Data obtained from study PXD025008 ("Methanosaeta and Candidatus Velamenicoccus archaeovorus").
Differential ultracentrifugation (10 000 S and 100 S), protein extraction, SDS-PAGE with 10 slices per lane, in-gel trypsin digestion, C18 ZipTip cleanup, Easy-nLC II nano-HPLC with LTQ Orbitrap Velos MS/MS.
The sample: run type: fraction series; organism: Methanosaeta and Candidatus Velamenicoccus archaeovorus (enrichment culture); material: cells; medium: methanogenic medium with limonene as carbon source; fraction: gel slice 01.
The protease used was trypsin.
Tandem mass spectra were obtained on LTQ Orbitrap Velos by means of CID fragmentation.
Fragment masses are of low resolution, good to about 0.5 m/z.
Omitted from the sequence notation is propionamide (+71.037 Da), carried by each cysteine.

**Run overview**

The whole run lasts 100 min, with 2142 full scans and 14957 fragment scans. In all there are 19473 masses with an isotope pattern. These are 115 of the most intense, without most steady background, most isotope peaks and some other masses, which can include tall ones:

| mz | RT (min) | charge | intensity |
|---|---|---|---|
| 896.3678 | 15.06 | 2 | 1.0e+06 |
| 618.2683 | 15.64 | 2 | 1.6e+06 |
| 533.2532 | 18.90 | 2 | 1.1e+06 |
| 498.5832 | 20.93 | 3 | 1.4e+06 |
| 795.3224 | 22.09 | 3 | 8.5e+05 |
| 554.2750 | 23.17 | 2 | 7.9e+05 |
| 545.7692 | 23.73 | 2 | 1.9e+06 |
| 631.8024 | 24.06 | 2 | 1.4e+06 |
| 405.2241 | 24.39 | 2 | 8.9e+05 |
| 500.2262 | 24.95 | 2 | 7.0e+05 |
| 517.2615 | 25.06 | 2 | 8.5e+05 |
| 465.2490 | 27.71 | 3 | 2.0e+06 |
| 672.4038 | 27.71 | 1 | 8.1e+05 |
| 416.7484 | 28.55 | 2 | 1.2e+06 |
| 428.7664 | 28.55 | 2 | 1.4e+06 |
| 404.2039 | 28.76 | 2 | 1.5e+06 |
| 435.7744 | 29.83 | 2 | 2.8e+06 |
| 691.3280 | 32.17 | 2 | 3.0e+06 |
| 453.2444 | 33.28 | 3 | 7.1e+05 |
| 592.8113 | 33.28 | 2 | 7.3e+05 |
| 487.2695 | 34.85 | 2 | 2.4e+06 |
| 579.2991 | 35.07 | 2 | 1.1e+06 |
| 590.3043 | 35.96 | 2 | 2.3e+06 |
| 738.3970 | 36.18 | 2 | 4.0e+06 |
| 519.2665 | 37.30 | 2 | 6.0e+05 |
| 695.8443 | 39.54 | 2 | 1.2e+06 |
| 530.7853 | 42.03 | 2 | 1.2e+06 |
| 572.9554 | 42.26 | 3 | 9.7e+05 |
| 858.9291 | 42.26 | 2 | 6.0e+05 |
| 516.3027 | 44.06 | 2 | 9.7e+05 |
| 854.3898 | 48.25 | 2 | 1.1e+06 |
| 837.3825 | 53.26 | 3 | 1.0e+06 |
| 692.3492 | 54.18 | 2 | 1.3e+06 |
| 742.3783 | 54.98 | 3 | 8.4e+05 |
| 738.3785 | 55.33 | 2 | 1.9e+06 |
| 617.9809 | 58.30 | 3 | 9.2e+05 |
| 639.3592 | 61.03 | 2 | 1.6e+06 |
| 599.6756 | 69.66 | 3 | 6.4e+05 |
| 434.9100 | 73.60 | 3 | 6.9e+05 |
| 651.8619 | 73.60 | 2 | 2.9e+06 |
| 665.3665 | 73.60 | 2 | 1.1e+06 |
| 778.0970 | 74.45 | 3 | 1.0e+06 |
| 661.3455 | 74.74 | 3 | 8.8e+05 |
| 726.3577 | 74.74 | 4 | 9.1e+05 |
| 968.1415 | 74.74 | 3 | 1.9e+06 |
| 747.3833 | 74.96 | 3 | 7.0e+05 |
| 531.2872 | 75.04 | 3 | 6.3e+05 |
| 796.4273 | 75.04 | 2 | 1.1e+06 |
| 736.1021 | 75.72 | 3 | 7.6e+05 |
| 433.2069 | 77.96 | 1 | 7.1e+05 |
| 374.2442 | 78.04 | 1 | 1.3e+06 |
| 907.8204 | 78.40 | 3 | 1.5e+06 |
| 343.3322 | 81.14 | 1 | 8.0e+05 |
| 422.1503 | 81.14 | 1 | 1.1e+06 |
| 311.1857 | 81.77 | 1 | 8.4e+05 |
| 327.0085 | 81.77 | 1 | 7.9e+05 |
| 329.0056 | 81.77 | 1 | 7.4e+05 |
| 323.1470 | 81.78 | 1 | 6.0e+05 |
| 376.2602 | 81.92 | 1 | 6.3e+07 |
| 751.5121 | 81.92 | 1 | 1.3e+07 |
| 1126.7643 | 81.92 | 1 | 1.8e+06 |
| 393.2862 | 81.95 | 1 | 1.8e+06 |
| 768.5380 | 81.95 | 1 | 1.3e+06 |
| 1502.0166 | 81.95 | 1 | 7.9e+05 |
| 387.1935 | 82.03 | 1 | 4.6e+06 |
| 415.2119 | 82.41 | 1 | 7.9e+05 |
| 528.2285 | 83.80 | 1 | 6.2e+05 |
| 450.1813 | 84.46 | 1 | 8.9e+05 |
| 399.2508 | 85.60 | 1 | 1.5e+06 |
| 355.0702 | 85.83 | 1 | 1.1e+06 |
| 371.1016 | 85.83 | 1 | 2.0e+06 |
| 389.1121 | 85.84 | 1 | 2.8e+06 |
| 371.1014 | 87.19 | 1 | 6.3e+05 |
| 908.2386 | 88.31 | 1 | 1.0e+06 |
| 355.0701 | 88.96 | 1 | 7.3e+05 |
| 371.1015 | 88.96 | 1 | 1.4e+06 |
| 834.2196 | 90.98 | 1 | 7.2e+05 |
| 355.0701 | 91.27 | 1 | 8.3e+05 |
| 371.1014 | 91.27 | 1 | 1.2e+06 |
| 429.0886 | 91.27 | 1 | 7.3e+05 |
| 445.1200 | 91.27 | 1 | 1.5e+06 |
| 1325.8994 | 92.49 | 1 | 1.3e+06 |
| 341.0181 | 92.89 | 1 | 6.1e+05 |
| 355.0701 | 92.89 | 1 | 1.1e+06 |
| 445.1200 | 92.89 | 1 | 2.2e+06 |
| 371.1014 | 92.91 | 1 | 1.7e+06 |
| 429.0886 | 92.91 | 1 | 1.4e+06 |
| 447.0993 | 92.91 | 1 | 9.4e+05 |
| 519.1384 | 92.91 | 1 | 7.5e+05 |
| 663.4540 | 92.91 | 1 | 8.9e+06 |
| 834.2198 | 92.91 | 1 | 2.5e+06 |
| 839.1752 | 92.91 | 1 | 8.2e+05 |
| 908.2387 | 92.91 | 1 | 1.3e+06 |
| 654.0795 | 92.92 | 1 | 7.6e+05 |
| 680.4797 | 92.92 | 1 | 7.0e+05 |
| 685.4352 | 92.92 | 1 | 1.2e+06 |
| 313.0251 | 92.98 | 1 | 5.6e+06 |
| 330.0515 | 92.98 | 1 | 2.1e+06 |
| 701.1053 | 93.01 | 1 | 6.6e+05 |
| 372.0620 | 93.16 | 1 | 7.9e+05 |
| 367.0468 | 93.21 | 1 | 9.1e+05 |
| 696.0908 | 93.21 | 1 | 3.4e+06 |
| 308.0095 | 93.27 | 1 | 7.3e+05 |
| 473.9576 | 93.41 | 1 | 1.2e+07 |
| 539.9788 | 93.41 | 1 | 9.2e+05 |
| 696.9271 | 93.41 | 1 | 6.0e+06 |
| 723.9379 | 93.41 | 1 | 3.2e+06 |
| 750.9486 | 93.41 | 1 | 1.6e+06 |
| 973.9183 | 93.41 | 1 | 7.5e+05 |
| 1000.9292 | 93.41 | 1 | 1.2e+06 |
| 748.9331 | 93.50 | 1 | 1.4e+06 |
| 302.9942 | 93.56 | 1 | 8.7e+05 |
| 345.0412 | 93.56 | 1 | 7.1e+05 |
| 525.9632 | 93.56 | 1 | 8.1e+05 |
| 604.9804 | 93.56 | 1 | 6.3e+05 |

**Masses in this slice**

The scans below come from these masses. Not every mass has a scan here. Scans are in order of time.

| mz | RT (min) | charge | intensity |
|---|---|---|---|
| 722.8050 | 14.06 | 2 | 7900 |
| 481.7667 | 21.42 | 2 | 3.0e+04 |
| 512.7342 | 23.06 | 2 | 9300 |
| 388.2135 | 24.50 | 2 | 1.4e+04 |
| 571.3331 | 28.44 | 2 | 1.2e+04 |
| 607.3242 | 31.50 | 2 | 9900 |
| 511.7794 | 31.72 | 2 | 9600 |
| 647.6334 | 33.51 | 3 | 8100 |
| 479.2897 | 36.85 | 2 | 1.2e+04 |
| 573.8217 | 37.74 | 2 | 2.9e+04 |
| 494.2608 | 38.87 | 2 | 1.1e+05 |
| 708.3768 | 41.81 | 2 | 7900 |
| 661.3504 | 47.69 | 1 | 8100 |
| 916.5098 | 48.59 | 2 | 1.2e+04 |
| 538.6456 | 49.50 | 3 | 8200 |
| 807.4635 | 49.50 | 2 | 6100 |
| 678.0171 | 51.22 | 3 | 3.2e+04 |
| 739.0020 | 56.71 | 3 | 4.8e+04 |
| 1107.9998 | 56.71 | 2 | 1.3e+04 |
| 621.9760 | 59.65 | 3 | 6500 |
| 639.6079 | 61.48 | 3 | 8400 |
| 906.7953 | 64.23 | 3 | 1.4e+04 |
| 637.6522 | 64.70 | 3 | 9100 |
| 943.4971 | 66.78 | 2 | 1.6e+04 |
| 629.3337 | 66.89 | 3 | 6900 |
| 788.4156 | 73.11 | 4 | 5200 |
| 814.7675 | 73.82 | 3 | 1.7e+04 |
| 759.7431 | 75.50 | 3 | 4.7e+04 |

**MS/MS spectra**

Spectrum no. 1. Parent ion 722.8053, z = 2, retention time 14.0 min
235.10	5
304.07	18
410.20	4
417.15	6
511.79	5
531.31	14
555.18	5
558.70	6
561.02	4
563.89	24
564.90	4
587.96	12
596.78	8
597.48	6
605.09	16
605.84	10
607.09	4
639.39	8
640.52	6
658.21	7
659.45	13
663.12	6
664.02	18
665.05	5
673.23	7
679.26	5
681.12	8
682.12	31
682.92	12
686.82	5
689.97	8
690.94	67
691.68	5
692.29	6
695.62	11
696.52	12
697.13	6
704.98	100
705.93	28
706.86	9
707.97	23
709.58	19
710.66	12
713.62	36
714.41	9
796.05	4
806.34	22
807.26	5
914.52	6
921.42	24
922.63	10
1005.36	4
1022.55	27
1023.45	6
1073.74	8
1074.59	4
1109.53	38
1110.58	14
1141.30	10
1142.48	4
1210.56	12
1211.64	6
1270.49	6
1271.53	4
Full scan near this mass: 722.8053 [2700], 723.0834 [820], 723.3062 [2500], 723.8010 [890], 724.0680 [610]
Match: M(ox)STSTDM(ox)QNIER
Confidence: secure
Assignments: b2 235.10, y2 304.07, y3 417.15, y8^2+ 511.79, y4 531.31, y9^2+ 555.18, y10^2+ 605.84, b6 639.39, y5 659.45, precursor-18^2+ 713.62, y6 806.34, y6 13C 807.26, b8 914.52, y7 921.42, y8-17 1005.36, y8 1022.55, y8 13C 1023.45, y9 1109.53, y9 13C 1110.58, b10 1141.30, b10 13C 1142.48, y10 1210.56, y10 13C 1211.64, b11 1270.49, b11 13C 1271.53

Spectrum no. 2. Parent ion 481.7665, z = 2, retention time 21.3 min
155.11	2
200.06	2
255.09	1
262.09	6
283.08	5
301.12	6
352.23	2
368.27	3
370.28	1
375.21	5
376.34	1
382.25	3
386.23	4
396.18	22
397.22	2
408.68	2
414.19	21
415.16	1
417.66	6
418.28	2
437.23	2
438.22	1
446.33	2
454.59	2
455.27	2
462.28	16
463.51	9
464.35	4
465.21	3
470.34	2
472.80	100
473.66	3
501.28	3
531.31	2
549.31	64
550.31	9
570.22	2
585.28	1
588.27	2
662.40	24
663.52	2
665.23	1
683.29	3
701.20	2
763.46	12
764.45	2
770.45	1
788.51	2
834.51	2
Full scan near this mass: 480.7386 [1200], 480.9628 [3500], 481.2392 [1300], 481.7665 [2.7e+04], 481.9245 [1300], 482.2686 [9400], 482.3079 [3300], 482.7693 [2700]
Match: AGATISSISR
Confidence: secure
Assignments: b3 200.06, y2 262.09, b4-18 283.08, b4 301.12, y3 375.21, y3 13C 376.34, y7^2+ 382.25, a5 386.23, b5-18 396.18, b5 414.19, b5 13C 415.16, y8^2+ 417.66, y4 462.28, precursor-18^2+ 472.80, b6 501.28, y5 549.31, y5 13C 550.31, b7-18 570.22, y6 662.40, y6 13C 663.52, b8-18 683.29, y7 763.46, y7 13C 764.45

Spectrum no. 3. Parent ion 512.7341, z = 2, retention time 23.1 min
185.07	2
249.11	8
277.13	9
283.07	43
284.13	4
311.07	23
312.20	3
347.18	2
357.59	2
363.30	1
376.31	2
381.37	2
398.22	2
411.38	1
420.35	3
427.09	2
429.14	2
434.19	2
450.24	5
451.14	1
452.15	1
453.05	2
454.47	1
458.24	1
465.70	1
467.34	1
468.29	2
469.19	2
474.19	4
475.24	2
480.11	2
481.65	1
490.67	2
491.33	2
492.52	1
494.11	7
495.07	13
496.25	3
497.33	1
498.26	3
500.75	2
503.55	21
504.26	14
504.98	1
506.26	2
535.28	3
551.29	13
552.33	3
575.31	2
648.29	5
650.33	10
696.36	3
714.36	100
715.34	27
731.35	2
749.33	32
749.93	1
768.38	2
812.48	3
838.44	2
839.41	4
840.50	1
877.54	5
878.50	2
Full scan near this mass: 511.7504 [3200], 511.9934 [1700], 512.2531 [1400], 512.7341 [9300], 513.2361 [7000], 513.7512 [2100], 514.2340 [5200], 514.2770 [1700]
Match: FYYTSSEK
Confidence: secure
Assignments: a2 283.07, b2 311.07, y4 450.24, y4 13C 451.14, b3 474.19, b3 13C 475.24, precursor-18^2+ 503.55, y5 551.29, y5 13C 552.33, y6-18 696.36, y6 714.36, y6 13C 715.34, b6-18 731.35, b6 749.33, y7 877.54

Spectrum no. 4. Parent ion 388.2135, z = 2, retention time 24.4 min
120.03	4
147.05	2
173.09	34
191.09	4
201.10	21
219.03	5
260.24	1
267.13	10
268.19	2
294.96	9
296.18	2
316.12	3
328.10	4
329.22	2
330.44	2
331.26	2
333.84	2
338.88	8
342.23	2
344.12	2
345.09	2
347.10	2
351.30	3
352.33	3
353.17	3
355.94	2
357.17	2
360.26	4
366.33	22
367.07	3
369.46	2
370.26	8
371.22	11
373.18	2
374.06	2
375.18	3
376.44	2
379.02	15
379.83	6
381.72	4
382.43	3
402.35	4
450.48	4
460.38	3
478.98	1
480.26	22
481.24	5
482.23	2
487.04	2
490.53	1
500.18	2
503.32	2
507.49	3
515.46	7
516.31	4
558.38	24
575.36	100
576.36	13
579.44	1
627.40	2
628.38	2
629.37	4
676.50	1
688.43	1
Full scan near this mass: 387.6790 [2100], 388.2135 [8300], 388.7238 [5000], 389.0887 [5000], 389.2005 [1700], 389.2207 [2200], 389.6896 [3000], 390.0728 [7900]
Match: SLDEALK
Confidence: secure
Assignments: a2 173.09, b2 201.10, b3 316.12, y3 331.26, precursor-18^2+ 379.02, y4 460.38, y5-17 558.38, y5 575.36, y5 13C 576.36, b6 629.37

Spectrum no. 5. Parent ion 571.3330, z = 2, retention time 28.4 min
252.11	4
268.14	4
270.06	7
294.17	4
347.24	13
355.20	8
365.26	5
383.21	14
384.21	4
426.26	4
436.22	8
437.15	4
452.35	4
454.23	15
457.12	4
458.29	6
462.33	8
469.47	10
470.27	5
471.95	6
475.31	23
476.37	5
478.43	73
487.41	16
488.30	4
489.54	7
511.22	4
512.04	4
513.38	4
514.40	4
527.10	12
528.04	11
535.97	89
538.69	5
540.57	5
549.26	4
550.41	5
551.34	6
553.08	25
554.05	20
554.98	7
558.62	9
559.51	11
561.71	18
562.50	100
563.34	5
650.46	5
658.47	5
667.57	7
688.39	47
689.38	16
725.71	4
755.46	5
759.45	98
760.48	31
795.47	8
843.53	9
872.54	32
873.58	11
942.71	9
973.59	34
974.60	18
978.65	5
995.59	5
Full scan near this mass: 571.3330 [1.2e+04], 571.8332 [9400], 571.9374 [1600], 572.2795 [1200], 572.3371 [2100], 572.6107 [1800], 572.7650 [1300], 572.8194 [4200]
Match: APTLANVQTVK
Confidence: secure
Assignments: b3-18 252.11, b3 270.06, y3 347.24, a4 355.20, b4-18 365.26, b4 383.21, b4 13C 384.21, a5 426.26, b5-18 436.22, b5 454.23, y4-17 458.29, y4 475.31, y4 13C 476.37, y9-18^2+ 478.43, y9^2+ 487.41, y10^2+ 535.97, b6-18 550.41, b6-17 551.34, precursor-18^2+ 562.50, b7-17 650.46, y6 688.39, y6 13C 689.38, y7 759.45, y7 13C 760.48, b8 795.47, y8 872.54, y8 13C 873.58, y9 973.59, y9 13C 974.60, b10 995.59

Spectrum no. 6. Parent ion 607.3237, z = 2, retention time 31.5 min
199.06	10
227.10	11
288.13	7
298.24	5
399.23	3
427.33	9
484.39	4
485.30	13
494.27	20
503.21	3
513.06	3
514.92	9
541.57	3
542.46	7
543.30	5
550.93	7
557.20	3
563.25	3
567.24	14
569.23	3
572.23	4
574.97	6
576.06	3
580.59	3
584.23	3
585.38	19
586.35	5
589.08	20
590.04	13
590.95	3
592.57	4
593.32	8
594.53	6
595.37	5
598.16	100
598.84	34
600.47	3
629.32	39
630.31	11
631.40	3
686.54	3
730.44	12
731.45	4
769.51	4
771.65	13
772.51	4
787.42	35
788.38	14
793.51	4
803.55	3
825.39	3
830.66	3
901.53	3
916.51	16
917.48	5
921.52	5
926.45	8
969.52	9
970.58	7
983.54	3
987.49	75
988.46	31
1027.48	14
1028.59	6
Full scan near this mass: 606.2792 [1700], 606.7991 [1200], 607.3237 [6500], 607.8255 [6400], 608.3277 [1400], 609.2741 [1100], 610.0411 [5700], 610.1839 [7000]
Match: IIAEGTPDEIR
Confidence: secure
Assignments: a2 199.06, b2 227.10, y2 288.13, b3 298.24, b4 427.33, b5 484.39, y9-18^2+ 485.30, y9^2+ 494.27, y10^2+ 550.93, b6 585.38, b6 13C 586.35, precursor-18^2+ 598.16, y5 629.32, y5 13C 630.31, y6 730.44, y6 13C 731.45, y7 787.42, y7 13C 788.38, y8 916.51, y8 13C 917.48, b9 926.45, y9-18 969.52, y9-18 13C 970.58, y9 987.49, y9 13C 988.46

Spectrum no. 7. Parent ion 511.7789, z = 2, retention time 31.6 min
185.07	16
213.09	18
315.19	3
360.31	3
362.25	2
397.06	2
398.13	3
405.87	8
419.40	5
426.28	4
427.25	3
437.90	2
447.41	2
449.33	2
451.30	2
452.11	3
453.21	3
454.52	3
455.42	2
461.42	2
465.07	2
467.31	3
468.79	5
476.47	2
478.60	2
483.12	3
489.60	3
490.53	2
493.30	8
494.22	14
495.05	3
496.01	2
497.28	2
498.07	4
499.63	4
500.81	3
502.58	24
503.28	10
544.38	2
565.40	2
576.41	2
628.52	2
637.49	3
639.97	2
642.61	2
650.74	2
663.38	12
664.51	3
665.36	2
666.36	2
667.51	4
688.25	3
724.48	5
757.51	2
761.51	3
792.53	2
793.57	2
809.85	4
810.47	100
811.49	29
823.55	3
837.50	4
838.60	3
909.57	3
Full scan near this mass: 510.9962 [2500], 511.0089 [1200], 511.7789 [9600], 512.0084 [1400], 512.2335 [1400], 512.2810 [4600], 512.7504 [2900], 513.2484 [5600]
Match: IVFSDVNTK
Confidence: probable
Assignments: a2 185.07, b2 213.09, b3 360.31, y3 362.25, b4 447.41, y4 461.42, precursor-18^2+ 502.58, y5 576.41, y6 663.38, y6 13C 664.51, y7-18 792.53, y7 810.47, y7 13C 811.49, y8 909.57

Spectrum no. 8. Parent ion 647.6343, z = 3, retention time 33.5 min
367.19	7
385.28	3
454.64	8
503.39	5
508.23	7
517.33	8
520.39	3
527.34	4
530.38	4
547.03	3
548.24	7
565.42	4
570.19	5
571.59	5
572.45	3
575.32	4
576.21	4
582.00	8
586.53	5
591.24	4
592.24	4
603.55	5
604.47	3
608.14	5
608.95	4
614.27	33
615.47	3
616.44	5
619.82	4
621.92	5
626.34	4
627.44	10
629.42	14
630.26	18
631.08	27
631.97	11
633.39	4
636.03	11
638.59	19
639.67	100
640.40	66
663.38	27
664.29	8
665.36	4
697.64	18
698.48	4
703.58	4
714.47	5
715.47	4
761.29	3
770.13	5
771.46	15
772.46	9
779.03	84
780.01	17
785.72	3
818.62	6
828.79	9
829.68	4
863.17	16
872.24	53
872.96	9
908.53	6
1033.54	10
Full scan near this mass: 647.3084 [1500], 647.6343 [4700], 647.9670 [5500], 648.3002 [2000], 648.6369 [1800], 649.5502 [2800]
Match: TPSVYDPSWHGSGPSNPR
Confidence: secure
Assignments: b4 385.28, b5 548.24, y16^3+ 582.00, b11^2+ or y17^3+ 614.27, y6 627.44, y12-18^2+ 631.08, y12^2+ 639.67, b6 663.38, b6 13C 664.29, y13^2+ 697.64, y7 714.47, y8 771.46, y8 13C 772.46, y14^2+ 779.03, y15^2+ 828.79, y16-18^2+ 863.17, y16^2+ 872.24, y9 908.53, b9 1033.54

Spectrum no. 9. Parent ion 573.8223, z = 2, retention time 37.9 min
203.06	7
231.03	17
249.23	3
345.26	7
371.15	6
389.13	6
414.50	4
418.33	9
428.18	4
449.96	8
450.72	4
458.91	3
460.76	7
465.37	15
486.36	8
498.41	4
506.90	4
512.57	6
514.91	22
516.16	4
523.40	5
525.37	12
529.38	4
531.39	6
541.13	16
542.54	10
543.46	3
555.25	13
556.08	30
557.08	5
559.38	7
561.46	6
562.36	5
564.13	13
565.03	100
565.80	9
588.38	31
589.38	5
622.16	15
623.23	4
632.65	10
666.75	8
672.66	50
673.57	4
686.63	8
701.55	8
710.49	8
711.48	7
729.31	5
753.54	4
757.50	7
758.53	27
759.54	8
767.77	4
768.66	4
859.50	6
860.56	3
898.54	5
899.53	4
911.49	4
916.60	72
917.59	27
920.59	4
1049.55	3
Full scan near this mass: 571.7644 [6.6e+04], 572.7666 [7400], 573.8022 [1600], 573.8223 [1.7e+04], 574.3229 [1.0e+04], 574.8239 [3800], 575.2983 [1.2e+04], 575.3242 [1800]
Match: TEGTGLGLSIAK
Confidence: secure
Assignments: a2 203.06, b2 231.03, b4-18 371.15, b4 389.13, y4 418.33, b5-18 428.18, y10-18^2+ 449.96, y10^2+ 458.91, y11^2+ 523.40, y5 531.39, b6 559.38, precursor-18^2+ 565.03, y6 588.38, y6 13C 589.38, y7 701.55, b8 729.31, y8 758.53, y8 13C 759.54, y9 859.50, y9 13C 860.56, y10-18 898.54, b10-18 911.49, y10 916.60, y10 13C 917.59

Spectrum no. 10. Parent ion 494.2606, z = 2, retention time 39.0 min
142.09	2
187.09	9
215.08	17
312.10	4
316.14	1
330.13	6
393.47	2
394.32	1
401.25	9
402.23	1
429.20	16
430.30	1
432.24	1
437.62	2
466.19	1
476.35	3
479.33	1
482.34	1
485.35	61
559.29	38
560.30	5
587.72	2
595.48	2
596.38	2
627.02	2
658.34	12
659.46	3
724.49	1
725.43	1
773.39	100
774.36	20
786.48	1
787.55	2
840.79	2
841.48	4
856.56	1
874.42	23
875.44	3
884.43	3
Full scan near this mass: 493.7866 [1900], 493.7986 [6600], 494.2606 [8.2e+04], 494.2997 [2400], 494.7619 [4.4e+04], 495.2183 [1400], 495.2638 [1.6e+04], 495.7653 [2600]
Match: ITDVPWEK
Confidence: secure
Assignments: a2 187.09, b2 215.08, b3-18 312.10, b3 330.13, a4 401.25, b4 429.20, b4 13C 430.30, y7^2+ 437.62, precursor-18^2+ 485.35, y4 559.29, y4 13C 560.30, y5 658.34, y5 13C 659.46, y6 773.39, y6 13C 774.36, b7 841.48, y7 874.42, y7 13C 875.44

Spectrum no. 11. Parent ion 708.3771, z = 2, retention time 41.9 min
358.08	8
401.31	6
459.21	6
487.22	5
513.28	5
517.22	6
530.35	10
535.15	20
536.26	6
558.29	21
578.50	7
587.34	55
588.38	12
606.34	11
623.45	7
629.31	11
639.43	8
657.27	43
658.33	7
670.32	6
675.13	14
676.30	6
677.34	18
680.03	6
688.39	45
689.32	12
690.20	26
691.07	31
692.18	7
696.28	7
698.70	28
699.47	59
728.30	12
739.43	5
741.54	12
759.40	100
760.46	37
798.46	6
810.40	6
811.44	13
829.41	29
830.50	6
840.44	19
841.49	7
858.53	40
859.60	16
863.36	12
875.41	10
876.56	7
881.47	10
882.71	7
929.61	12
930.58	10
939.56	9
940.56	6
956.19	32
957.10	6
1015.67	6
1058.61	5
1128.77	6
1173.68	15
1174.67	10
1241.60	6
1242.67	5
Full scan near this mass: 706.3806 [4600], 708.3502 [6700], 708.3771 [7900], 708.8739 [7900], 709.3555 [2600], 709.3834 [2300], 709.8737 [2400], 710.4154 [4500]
Match: LEDEAVATGEIIR
Confidence: probable
Assignments: b3 358.08, y3 401.31, a4 459.21, b4 487.22, y4-17 513.28, y4 530.35, b5 558.29, y5 587.34, y5 13C 588.38, a6 629.31, b6-18 639.43, b6 657.27, b6 13C 658.33, y6-18 670.32, y6 688.39, y6 13C 689.32, precursor-18^2+ 699.47, b7 728.30, y7 759.40, y7 13C 760.46, b8-18 811.44, b8 829.41, b8 13C 830.50, y8-18 840.44, y8 858.53, y8 13C 859.60, y9 929.61, y10 1058.61, y11 1173.68, y11 13C 1174.67, b12 1241.60, b12 13C 1242.67

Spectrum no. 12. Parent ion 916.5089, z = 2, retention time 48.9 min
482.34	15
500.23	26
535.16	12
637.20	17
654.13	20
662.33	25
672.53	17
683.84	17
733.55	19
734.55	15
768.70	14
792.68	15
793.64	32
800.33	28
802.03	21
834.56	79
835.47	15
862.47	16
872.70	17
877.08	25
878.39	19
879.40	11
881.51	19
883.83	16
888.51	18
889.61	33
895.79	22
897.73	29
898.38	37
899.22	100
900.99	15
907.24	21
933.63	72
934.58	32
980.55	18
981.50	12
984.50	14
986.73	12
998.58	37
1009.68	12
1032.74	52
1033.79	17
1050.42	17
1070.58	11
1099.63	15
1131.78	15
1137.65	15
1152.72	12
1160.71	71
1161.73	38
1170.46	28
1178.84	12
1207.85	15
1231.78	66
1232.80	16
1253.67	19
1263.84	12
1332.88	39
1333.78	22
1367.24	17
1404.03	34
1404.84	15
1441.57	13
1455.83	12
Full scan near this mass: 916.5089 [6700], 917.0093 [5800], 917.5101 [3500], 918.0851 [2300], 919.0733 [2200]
Match: unidentified

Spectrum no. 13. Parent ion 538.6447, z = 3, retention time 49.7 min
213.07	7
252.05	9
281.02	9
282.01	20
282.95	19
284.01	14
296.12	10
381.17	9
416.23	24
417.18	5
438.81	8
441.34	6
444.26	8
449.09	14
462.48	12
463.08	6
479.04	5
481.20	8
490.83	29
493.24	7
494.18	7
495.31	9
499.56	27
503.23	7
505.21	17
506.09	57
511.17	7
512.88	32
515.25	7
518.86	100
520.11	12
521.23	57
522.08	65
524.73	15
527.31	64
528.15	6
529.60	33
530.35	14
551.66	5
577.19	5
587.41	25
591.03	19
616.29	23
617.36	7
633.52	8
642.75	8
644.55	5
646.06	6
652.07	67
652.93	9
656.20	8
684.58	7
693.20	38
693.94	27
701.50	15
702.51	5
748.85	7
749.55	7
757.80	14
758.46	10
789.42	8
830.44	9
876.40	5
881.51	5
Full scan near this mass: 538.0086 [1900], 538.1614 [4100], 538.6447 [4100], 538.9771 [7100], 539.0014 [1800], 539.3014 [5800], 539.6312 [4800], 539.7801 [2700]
Match: LVIETGQASVSIIQR
Confidence: probable
Assignments: b2 213.07, y3 416.23, y3 13C 417.18, b10-18^2+ 490.83, y10^2+ or y4 529.60, b12-18^2+ 591.03, y5 616.29, y5 13C 617.36, y13^2+ 701.50, b9-18 881.51

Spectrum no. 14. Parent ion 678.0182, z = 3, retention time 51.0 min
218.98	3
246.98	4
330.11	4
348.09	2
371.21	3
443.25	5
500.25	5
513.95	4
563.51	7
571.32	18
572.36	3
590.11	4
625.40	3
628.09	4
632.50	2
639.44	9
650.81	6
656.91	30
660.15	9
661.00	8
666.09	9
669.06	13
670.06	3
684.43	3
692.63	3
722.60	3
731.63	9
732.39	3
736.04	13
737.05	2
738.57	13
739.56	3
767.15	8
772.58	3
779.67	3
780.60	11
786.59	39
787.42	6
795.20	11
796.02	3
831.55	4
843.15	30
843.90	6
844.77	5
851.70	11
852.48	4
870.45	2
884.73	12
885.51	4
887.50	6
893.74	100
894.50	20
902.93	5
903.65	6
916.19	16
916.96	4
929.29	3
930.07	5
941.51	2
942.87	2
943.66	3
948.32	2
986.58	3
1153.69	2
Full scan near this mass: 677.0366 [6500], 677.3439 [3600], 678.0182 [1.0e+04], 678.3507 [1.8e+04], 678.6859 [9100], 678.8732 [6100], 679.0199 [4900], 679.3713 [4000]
Match: M(ox)VTITSEEVRDAIAEPVR
Confidence: secure
Assignments: b2 246.98, b3-18 330.11, b3 348.09, y3 371.21, b4-18 443.25, y4 500.25, y9^2+ 513.95, y10^2+ 563.51, y5 571.32, y5 13C 572.36, y11^2+ 628.09, b11^2+ 639.44, b12-18^2+ 666.09, y6 684.43, y12^2+ 692.63, b13^2+ 731.63, y13^2+ 736.04, b14^2+ 767.15, y14^2+ 786.59, b15^2+ 831.55, y15^2+ 843.15, y8 870.45, y16-18^2+ 884.73, y16^2+ 893.74

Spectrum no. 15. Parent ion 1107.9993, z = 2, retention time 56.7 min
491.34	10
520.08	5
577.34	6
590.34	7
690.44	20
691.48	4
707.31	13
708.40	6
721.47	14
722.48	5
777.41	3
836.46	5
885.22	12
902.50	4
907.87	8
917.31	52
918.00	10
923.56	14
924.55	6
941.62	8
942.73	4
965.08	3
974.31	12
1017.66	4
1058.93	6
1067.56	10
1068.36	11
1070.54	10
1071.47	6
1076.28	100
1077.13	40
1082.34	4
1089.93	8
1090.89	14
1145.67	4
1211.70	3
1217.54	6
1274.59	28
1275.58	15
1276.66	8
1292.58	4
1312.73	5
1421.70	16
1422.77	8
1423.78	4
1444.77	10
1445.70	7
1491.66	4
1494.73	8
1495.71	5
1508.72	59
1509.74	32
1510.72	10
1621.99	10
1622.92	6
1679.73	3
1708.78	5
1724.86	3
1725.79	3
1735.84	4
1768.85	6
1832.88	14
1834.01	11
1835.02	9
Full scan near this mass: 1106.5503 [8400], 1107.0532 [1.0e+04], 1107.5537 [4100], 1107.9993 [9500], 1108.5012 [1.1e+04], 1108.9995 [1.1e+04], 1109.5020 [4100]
Match: GPNNPGGISFGFM(ox)SDMVQTSR
Confidence: secure
Assignments: y4 491.34, b7-17 577.34, y5 590.34, b8-17 690.44, b8-17 13C 691.48, b8 707.31, b8 13C 708.40, y6 721.47, y6 13C 722.48, b9-17 777.41, y7 836.46, y17^2+ 917.31, y8 923.56, b10 941.62, b10 13C 942.73, y18-18^2+ 965.08, y18^2+ 974.31, y9 1070.54, y9 13C 1071.47, b12 1145.67, y10 1217.54, y11 1274.59, b13 1292.58, y12 1421.70, y12 13C 1422.77, y13-17 1491.66, b15 1494.73, b15 13C 1495.71, y13 1508.72, y13 13C 1509.74, y14 1621.99, y14 13C 1622.92, b17 1724.86, b17 13C 1725.79, y16 1735.84, y17 1832.88, y17 13C 1834.01

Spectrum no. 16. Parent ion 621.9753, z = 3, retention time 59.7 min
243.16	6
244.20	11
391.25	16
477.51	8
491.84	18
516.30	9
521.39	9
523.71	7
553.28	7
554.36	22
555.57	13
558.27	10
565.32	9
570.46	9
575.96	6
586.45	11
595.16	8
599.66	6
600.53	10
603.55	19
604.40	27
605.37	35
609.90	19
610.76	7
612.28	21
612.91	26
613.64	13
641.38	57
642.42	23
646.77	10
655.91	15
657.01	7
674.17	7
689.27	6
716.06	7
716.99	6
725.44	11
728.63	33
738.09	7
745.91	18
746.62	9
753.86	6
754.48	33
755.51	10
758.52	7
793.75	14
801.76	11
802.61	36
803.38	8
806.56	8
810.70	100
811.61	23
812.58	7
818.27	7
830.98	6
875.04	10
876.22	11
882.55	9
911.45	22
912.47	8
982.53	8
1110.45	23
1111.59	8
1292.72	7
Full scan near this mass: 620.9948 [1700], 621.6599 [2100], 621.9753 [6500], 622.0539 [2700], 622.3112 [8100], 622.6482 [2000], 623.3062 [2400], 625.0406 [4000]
Match: IFYETAGEAQLSYFPK
Confidence: secure
Assignments: b2-18 243.16, y2 244.20, y3 391.25, y8^2+ 477.51, b9^2+ 491.84, b4 553.28, y4 554.36, y10^2+ 570.46, b11-18^2+ 603.55, y11^2+ 605.37, b11^2+ 612.28, y5 641.38, y5 13C 642.42, b12^2+ 655.91, b6 725.44, b13-18^2+ 728.63, y6 754.48, y6 13C 755.51, y14^2+ 802.61, b14^2+ 810.70, y15^2+ 876.22, y7 882.55, b8 911.45, b8 13C 912.47, b9 982.53, b10 1110.45, b10 13C 1111.59, b12-18 1292.72

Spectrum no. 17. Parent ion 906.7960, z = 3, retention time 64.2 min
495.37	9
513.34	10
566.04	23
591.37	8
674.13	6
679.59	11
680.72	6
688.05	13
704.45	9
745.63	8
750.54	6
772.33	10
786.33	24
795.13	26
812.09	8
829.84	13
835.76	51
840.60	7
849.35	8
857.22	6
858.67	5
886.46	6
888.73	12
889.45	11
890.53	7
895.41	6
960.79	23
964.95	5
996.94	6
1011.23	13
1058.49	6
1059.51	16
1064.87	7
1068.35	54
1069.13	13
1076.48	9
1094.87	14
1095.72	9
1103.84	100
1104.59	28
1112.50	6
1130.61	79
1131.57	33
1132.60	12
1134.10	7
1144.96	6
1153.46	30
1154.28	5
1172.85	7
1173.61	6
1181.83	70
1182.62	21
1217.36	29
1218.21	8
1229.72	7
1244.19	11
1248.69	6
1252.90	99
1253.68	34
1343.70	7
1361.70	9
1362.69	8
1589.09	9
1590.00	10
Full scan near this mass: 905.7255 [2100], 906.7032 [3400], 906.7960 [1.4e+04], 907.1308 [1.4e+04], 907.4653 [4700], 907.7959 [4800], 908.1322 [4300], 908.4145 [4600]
Match: TIAAGVANTGGYVWKVPDDVLGGGDGTK
Confidence: secure
Assignments: b6-18 495.37, b6 513.34, y12^2+ 566.04, y7 591.37, y14^2+ 679.59, y8 704.45, b15^2+ 745.63, y15^2+ 772.33, b16^2+ 795.13, y25^3+ 812.09, y26^3+ 835.76, b11-18 895.41, y19^2+ 960.79, y20^2+ 1011.23, b12-18 1058.49, b21^2+ 1064.87, y21^2+ 1068.35, b12 1076.48, y22^2+ 1103.84, y12 1130.61, y12 13C 1131.57, y23^2+ 1153.46, y24^2+ 1181.83, y25^2+ 1217.36, y13 1229.72, y26^2+ 1252.90, b14-18 1343.70, b14 1361.70, b14 13C 1362.69, b16 1589.09, b16 13C 1590.00

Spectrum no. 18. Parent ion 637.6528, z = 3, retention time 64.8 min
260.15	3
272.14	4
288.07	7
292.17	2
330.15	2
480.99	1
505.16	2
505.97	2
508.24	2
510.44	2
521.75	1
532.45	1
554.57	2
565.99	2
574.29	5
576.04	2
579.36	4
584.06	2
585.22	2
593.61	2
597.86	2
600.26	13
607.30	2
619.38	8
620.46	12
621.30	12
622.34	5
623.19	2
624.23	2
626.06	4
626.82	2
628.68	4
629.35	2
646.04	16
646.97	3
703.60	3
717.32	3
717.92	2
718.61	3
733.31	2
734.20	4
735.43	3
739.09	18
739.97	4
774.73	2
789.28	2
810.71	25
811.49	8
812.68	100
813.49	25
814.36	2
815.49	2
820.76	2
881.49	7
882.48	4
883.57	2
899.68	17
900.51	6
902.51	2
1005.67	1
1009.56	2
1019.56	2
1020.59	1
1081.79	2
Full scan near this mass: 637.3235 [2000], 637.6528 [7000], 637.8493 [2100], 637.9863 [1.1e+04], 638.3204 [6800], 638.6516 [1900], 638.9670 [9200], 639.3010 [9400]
Match: ICFADPALKFDFAEPR
Confidence: secure
Assignments: a2 260.15, y2 272.14, b2 288.07, y15^3+ 600.26, y5 619.38, b5 621.30, b5 13C 622.34, y11^2+ 646.04, y12^2+ 703.60, y6-17 717.32, y6 734.20, y13^2+ 739.09, y14^2+ 812.68, y7 881.49, y7 13C 882.48, y15^2+ 899.68, b8 902.51

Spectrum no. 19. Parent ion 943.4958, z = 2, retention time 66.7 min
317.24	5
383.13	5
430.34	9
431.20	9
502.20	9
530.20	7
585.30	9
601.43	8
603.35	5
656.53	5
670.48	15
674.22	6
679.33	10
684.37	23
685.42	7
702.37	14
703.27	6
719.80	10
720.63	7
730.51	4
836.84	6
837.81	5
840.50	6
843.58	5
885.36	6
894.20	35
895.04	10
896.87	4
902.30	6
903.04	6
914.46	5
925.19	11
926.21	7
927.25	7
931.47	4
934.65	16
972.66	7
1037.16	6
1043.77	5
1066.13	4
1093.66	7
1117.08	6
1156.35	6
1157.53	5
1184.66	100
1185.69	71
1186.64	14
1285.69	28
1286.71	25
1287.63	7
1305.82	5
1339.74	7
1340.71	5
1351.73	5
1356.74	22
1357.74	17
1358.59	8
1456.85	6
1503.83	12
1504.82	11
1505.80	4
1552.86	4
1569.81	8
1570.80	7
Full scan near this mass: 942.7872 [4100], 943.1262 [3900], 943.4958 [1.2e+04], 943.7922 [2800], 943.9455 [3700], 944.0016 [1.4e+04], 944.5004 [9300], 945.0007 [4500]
Match: VPGEFATPDEINSVILGK
Confidence: secure
Assignments: y3 317.24, b4 383.13, y4 430.34, a5 502.20, b5 530.20, b6 601.43, b7-18 684.37, b7-18 13C 685.42, b7 702.37, b7 13C 703.27, y7 730.51, y8 843.58, y17^2+ 894.20, b9 914.46, precursor-18^2+ 934.65, y9 972.66, y11 1184.66, y11 13C 1185.69, y12 1285.69, y12 13C 1286.71, y13 1356.74, b14 1456.85, y14 1503.83, y14 13C 1504.82, b15-17 1552.86, b15 1569.81, b15 13C 1570.80

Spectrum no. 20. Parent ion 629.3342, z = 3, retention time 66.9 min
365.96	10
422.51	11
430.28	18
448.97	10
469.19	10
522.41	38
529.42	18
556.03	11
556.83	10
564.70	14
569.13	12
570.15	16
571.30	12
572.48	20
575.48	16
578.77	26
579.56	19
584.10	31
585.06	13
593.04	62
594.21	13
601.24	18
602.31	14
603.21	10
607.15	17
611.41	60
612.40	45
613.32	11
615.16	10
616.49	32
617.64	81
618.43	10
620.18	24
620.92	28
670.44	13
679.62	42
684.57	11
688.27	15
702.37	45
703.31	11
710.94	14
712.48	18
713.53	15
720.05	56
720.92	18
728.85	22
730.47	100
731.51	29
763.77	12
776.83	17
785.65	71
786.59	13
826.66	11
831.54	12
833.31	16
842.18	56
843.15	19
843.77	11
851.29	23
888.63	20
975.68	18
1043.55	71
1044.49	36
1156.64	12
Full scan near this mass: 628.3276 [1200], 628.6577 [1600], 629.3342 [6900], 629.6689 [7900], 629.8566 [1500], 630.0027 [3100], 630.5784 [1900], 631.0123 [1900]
The same neutral mass as scan 19, at another charge and at about the same time. Recurring here: that scan's b6, b7, y4 and y7.
Match: VPGEFATPDEINSVILGK
Confidence: probable
Assignments: y7^2+ 365.96, y8^2+ 422.51, y4 430.28, b9-18^2+ 448.97, b10^2+ 522.41, y5 529.42, b11^2+ 578.77, y11^2+ 593.04, b6 601.24, y6 616.49, b13^2+ 679.62, b7 702.37, b7 13C 703.31, y7-18 712.48, b14-18^2+ 720.05, b14^2+ 728.85, y7 730.47, y7 13C 731.51, b15^2+ 785.65, b16^2+ 842.18, b10 1043.55, b10 13C 1044.49, b11 1156.64

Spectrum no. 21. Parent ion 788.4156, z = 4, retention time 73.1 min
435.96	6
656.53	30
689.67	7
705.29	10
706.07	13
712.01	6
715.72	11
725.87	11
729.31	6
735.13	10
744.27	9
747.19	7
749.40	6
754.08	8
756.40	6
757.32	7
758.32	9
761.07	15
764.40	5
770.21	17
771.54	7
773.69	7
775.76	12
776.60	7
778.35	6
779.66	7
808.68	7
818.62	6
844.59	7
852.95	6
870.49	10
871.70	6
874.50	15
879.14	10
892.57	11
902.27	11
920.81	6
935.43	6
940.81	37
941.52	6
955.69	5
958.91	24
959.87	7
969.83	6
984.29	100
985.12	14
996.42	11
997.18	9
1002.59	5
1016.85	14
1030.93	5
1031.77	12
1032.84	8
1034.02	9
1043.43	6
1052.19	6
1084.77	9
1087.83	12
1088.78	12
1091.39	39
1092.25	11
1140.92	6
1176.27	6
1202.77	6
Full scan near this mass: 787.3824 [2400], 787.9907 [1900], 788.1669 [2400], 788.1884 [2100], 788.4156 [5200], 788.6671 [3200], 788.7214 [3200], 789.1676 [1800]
Match: TVEEVLQAVDVPICIGGSGNPDKDPVVLSK via the M+1 peak
Confidence: favoured
Assignments: y19^3+ 656.53, y7 757.32, y22^3+ 761.07, b8 870.49, y17^2+ 879.14, y19^2+ 984.29, y20^2+ 1034.02, y21^2+ 1091.39, y23^2+ 1176.27

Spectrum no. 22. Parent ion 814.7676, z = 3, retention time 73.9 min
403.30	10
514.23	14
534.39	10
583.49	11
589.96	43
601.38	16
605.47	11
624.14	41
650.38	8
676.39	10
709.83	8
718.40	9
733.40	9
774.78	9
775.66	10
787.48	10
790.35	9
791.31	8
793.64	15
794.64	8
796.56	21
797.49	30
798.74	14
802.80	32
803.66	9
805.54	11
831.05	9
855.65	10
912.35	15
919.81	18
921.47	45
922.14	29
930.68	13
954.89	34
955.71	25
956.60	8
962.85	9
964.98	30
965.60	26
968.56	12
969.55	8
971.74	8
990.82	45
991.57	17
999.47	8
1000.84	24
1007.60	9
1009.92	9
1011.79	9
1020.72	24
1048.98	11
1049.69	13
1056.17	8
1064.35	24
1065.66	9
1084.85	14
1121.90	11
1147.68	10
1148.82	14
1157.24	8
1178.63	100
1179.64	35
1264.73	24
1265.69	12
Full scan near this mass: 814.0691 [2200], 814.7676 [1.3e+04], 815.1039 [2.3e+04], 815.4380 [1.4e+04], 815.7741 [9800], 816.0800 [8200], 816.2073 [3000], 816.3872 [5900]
Match: SILEASPLPVGTVPIYEAAMGAQK
Confidence: secure
Assignments: y4 403.30, b5 514.23, y5 534.39, b12^2+ 583.49, y11^2+ 589.96, b6 601.38, y6 605.47, b13-18^2+ 624.14, y7 676.39, y14^2+ 718.40, y8-18 787.48, y8 805.54, b18^2+ 919.81, y18^2+ 921.47, b19^2+ 954.89, y19^2+ 964.98, y9 968.56, y9 13C 969.55, y20^2+ 1000.84, b10 1007.60, b20-18^2+ 1011.79, b20^2+ 1020.72, b21^2+ 1048.98, b22^2+ 1084.85, y22^2+ 1121.90, b23^2+ 1148.82, y11 1178.63, y11 13C 1179.64, b13 1264.73, b13 13C 1265.69

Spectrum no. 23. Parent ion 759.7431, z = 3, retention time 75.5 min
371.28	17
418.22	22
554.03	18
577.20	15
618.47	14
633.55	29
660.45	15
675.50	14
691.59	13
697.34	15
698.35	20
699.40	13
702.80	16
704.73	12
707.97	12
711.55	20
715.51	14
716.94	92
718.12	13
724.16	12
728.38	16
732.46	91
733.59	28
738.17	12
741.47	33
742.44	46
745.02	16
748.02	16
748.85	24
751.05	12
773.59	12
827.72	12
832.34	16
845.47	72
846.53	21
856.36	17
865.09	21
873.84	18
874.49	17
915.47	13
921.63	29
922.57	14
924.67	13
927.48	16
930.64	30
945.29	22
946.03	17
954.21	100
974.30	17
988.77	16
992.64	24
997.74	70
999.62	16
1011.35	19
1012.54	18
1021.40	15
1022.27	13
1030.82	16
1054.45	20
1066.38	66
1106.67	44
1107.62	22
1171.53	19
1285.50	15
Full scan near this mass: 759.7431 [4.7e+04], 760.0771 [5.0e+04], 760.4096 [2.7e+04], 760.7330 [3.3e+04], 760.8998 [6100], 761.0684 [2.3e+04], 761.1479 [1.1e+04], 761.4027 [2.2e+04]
Match: GLLSPM(ox)LQDTVNFINSLSLAK
Confidence: secure
Assignments: b4 371.28, y4 418.22, y10^2+ 554.03, y6 618.47, b13-18^2+ 707.97, y13^2+ 711.55, b13^2+ 716.94, b7 728.38, y7 732.46, y7 13C 733.59, b14^2+ 773.59, y8 845.47, y8 13C 846.53, b8 856.36, b16-18^2+ 865.09, b16^2+ 873.84, b17-18^2+ 921.63, b17^2+ 930.64, y17^2+ 954.21, y9 992.64, y18^2+ 997.74, b19^2+ 1030.82, b20^2+ 1066.38, y10 1106.67, y10 13C 1107.62, b11 1171.53

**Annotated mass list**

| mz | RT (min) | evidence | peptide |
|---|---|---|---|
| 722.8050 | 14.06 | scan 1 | M(ox)STSTDM(ox)QNIER |
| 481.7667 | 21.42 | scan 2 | AGATISSISR |
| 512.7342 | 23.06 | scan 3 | FYYTSSEK |
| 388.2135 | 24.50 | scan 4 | SLDEALK |
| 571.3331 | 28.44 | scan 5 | APTLANVQTVK |
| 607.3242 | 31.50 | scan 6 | IIAEGTPDEIR |
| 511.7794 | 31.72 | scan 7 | IVFSDVNTK |
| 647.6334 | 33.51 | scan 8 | TPSVYDPSWHGSGPSNPR |
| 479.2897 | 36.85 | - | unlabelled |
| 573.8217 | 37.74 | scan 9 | TEGTGLGLSIAK |
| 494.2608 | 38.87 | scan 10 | ITDVPWEK |
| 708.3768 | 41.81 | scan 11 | LEDEAVATGEIIR |
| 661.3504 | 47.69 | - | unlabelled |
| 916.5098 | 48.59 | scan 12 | unlabelled |
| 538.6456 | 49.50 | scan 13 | LVIETGQASVSIIQR |
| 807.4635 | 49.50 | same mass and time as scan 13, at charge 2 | LVIETGQASVSIIQR |
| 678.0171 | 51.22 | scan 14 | M(ox)VTITSEEVRDAIAEPVR |
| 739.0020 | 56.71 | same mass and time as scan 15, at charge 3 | GPNNPGGISFGFM(ox)SDMVQTSR |
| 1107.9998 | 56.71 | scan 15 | GPNNPGGISFGFM(ox)SDMVQTSR |
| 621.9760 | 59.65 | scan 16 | IFYETAGEAQLSYFPK |
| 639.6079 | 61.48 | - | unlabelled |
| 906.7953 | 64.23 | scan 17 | TIAAGVANTGGYVWKVPDDVLGGGDGTK |
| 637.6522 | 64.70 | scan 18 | ICFADPALKFDFAEPR |
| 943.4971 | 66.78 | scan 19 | VPGEFATPDEINSVILGK |
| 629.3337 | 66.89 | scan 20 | VPGEFATPDEINSVILGK |
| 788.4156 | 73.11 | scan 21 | TVEEVLQAVDVPICIGGSGNPDKDPVVLSK via the M+1 peak (uncertain) |
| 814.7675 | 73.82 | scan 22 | SILEASPLPVGTVPIYEAAMGAQK |
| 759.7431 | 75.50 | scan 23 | GLLSPM(ox)LQDTVNFINSLSLAK |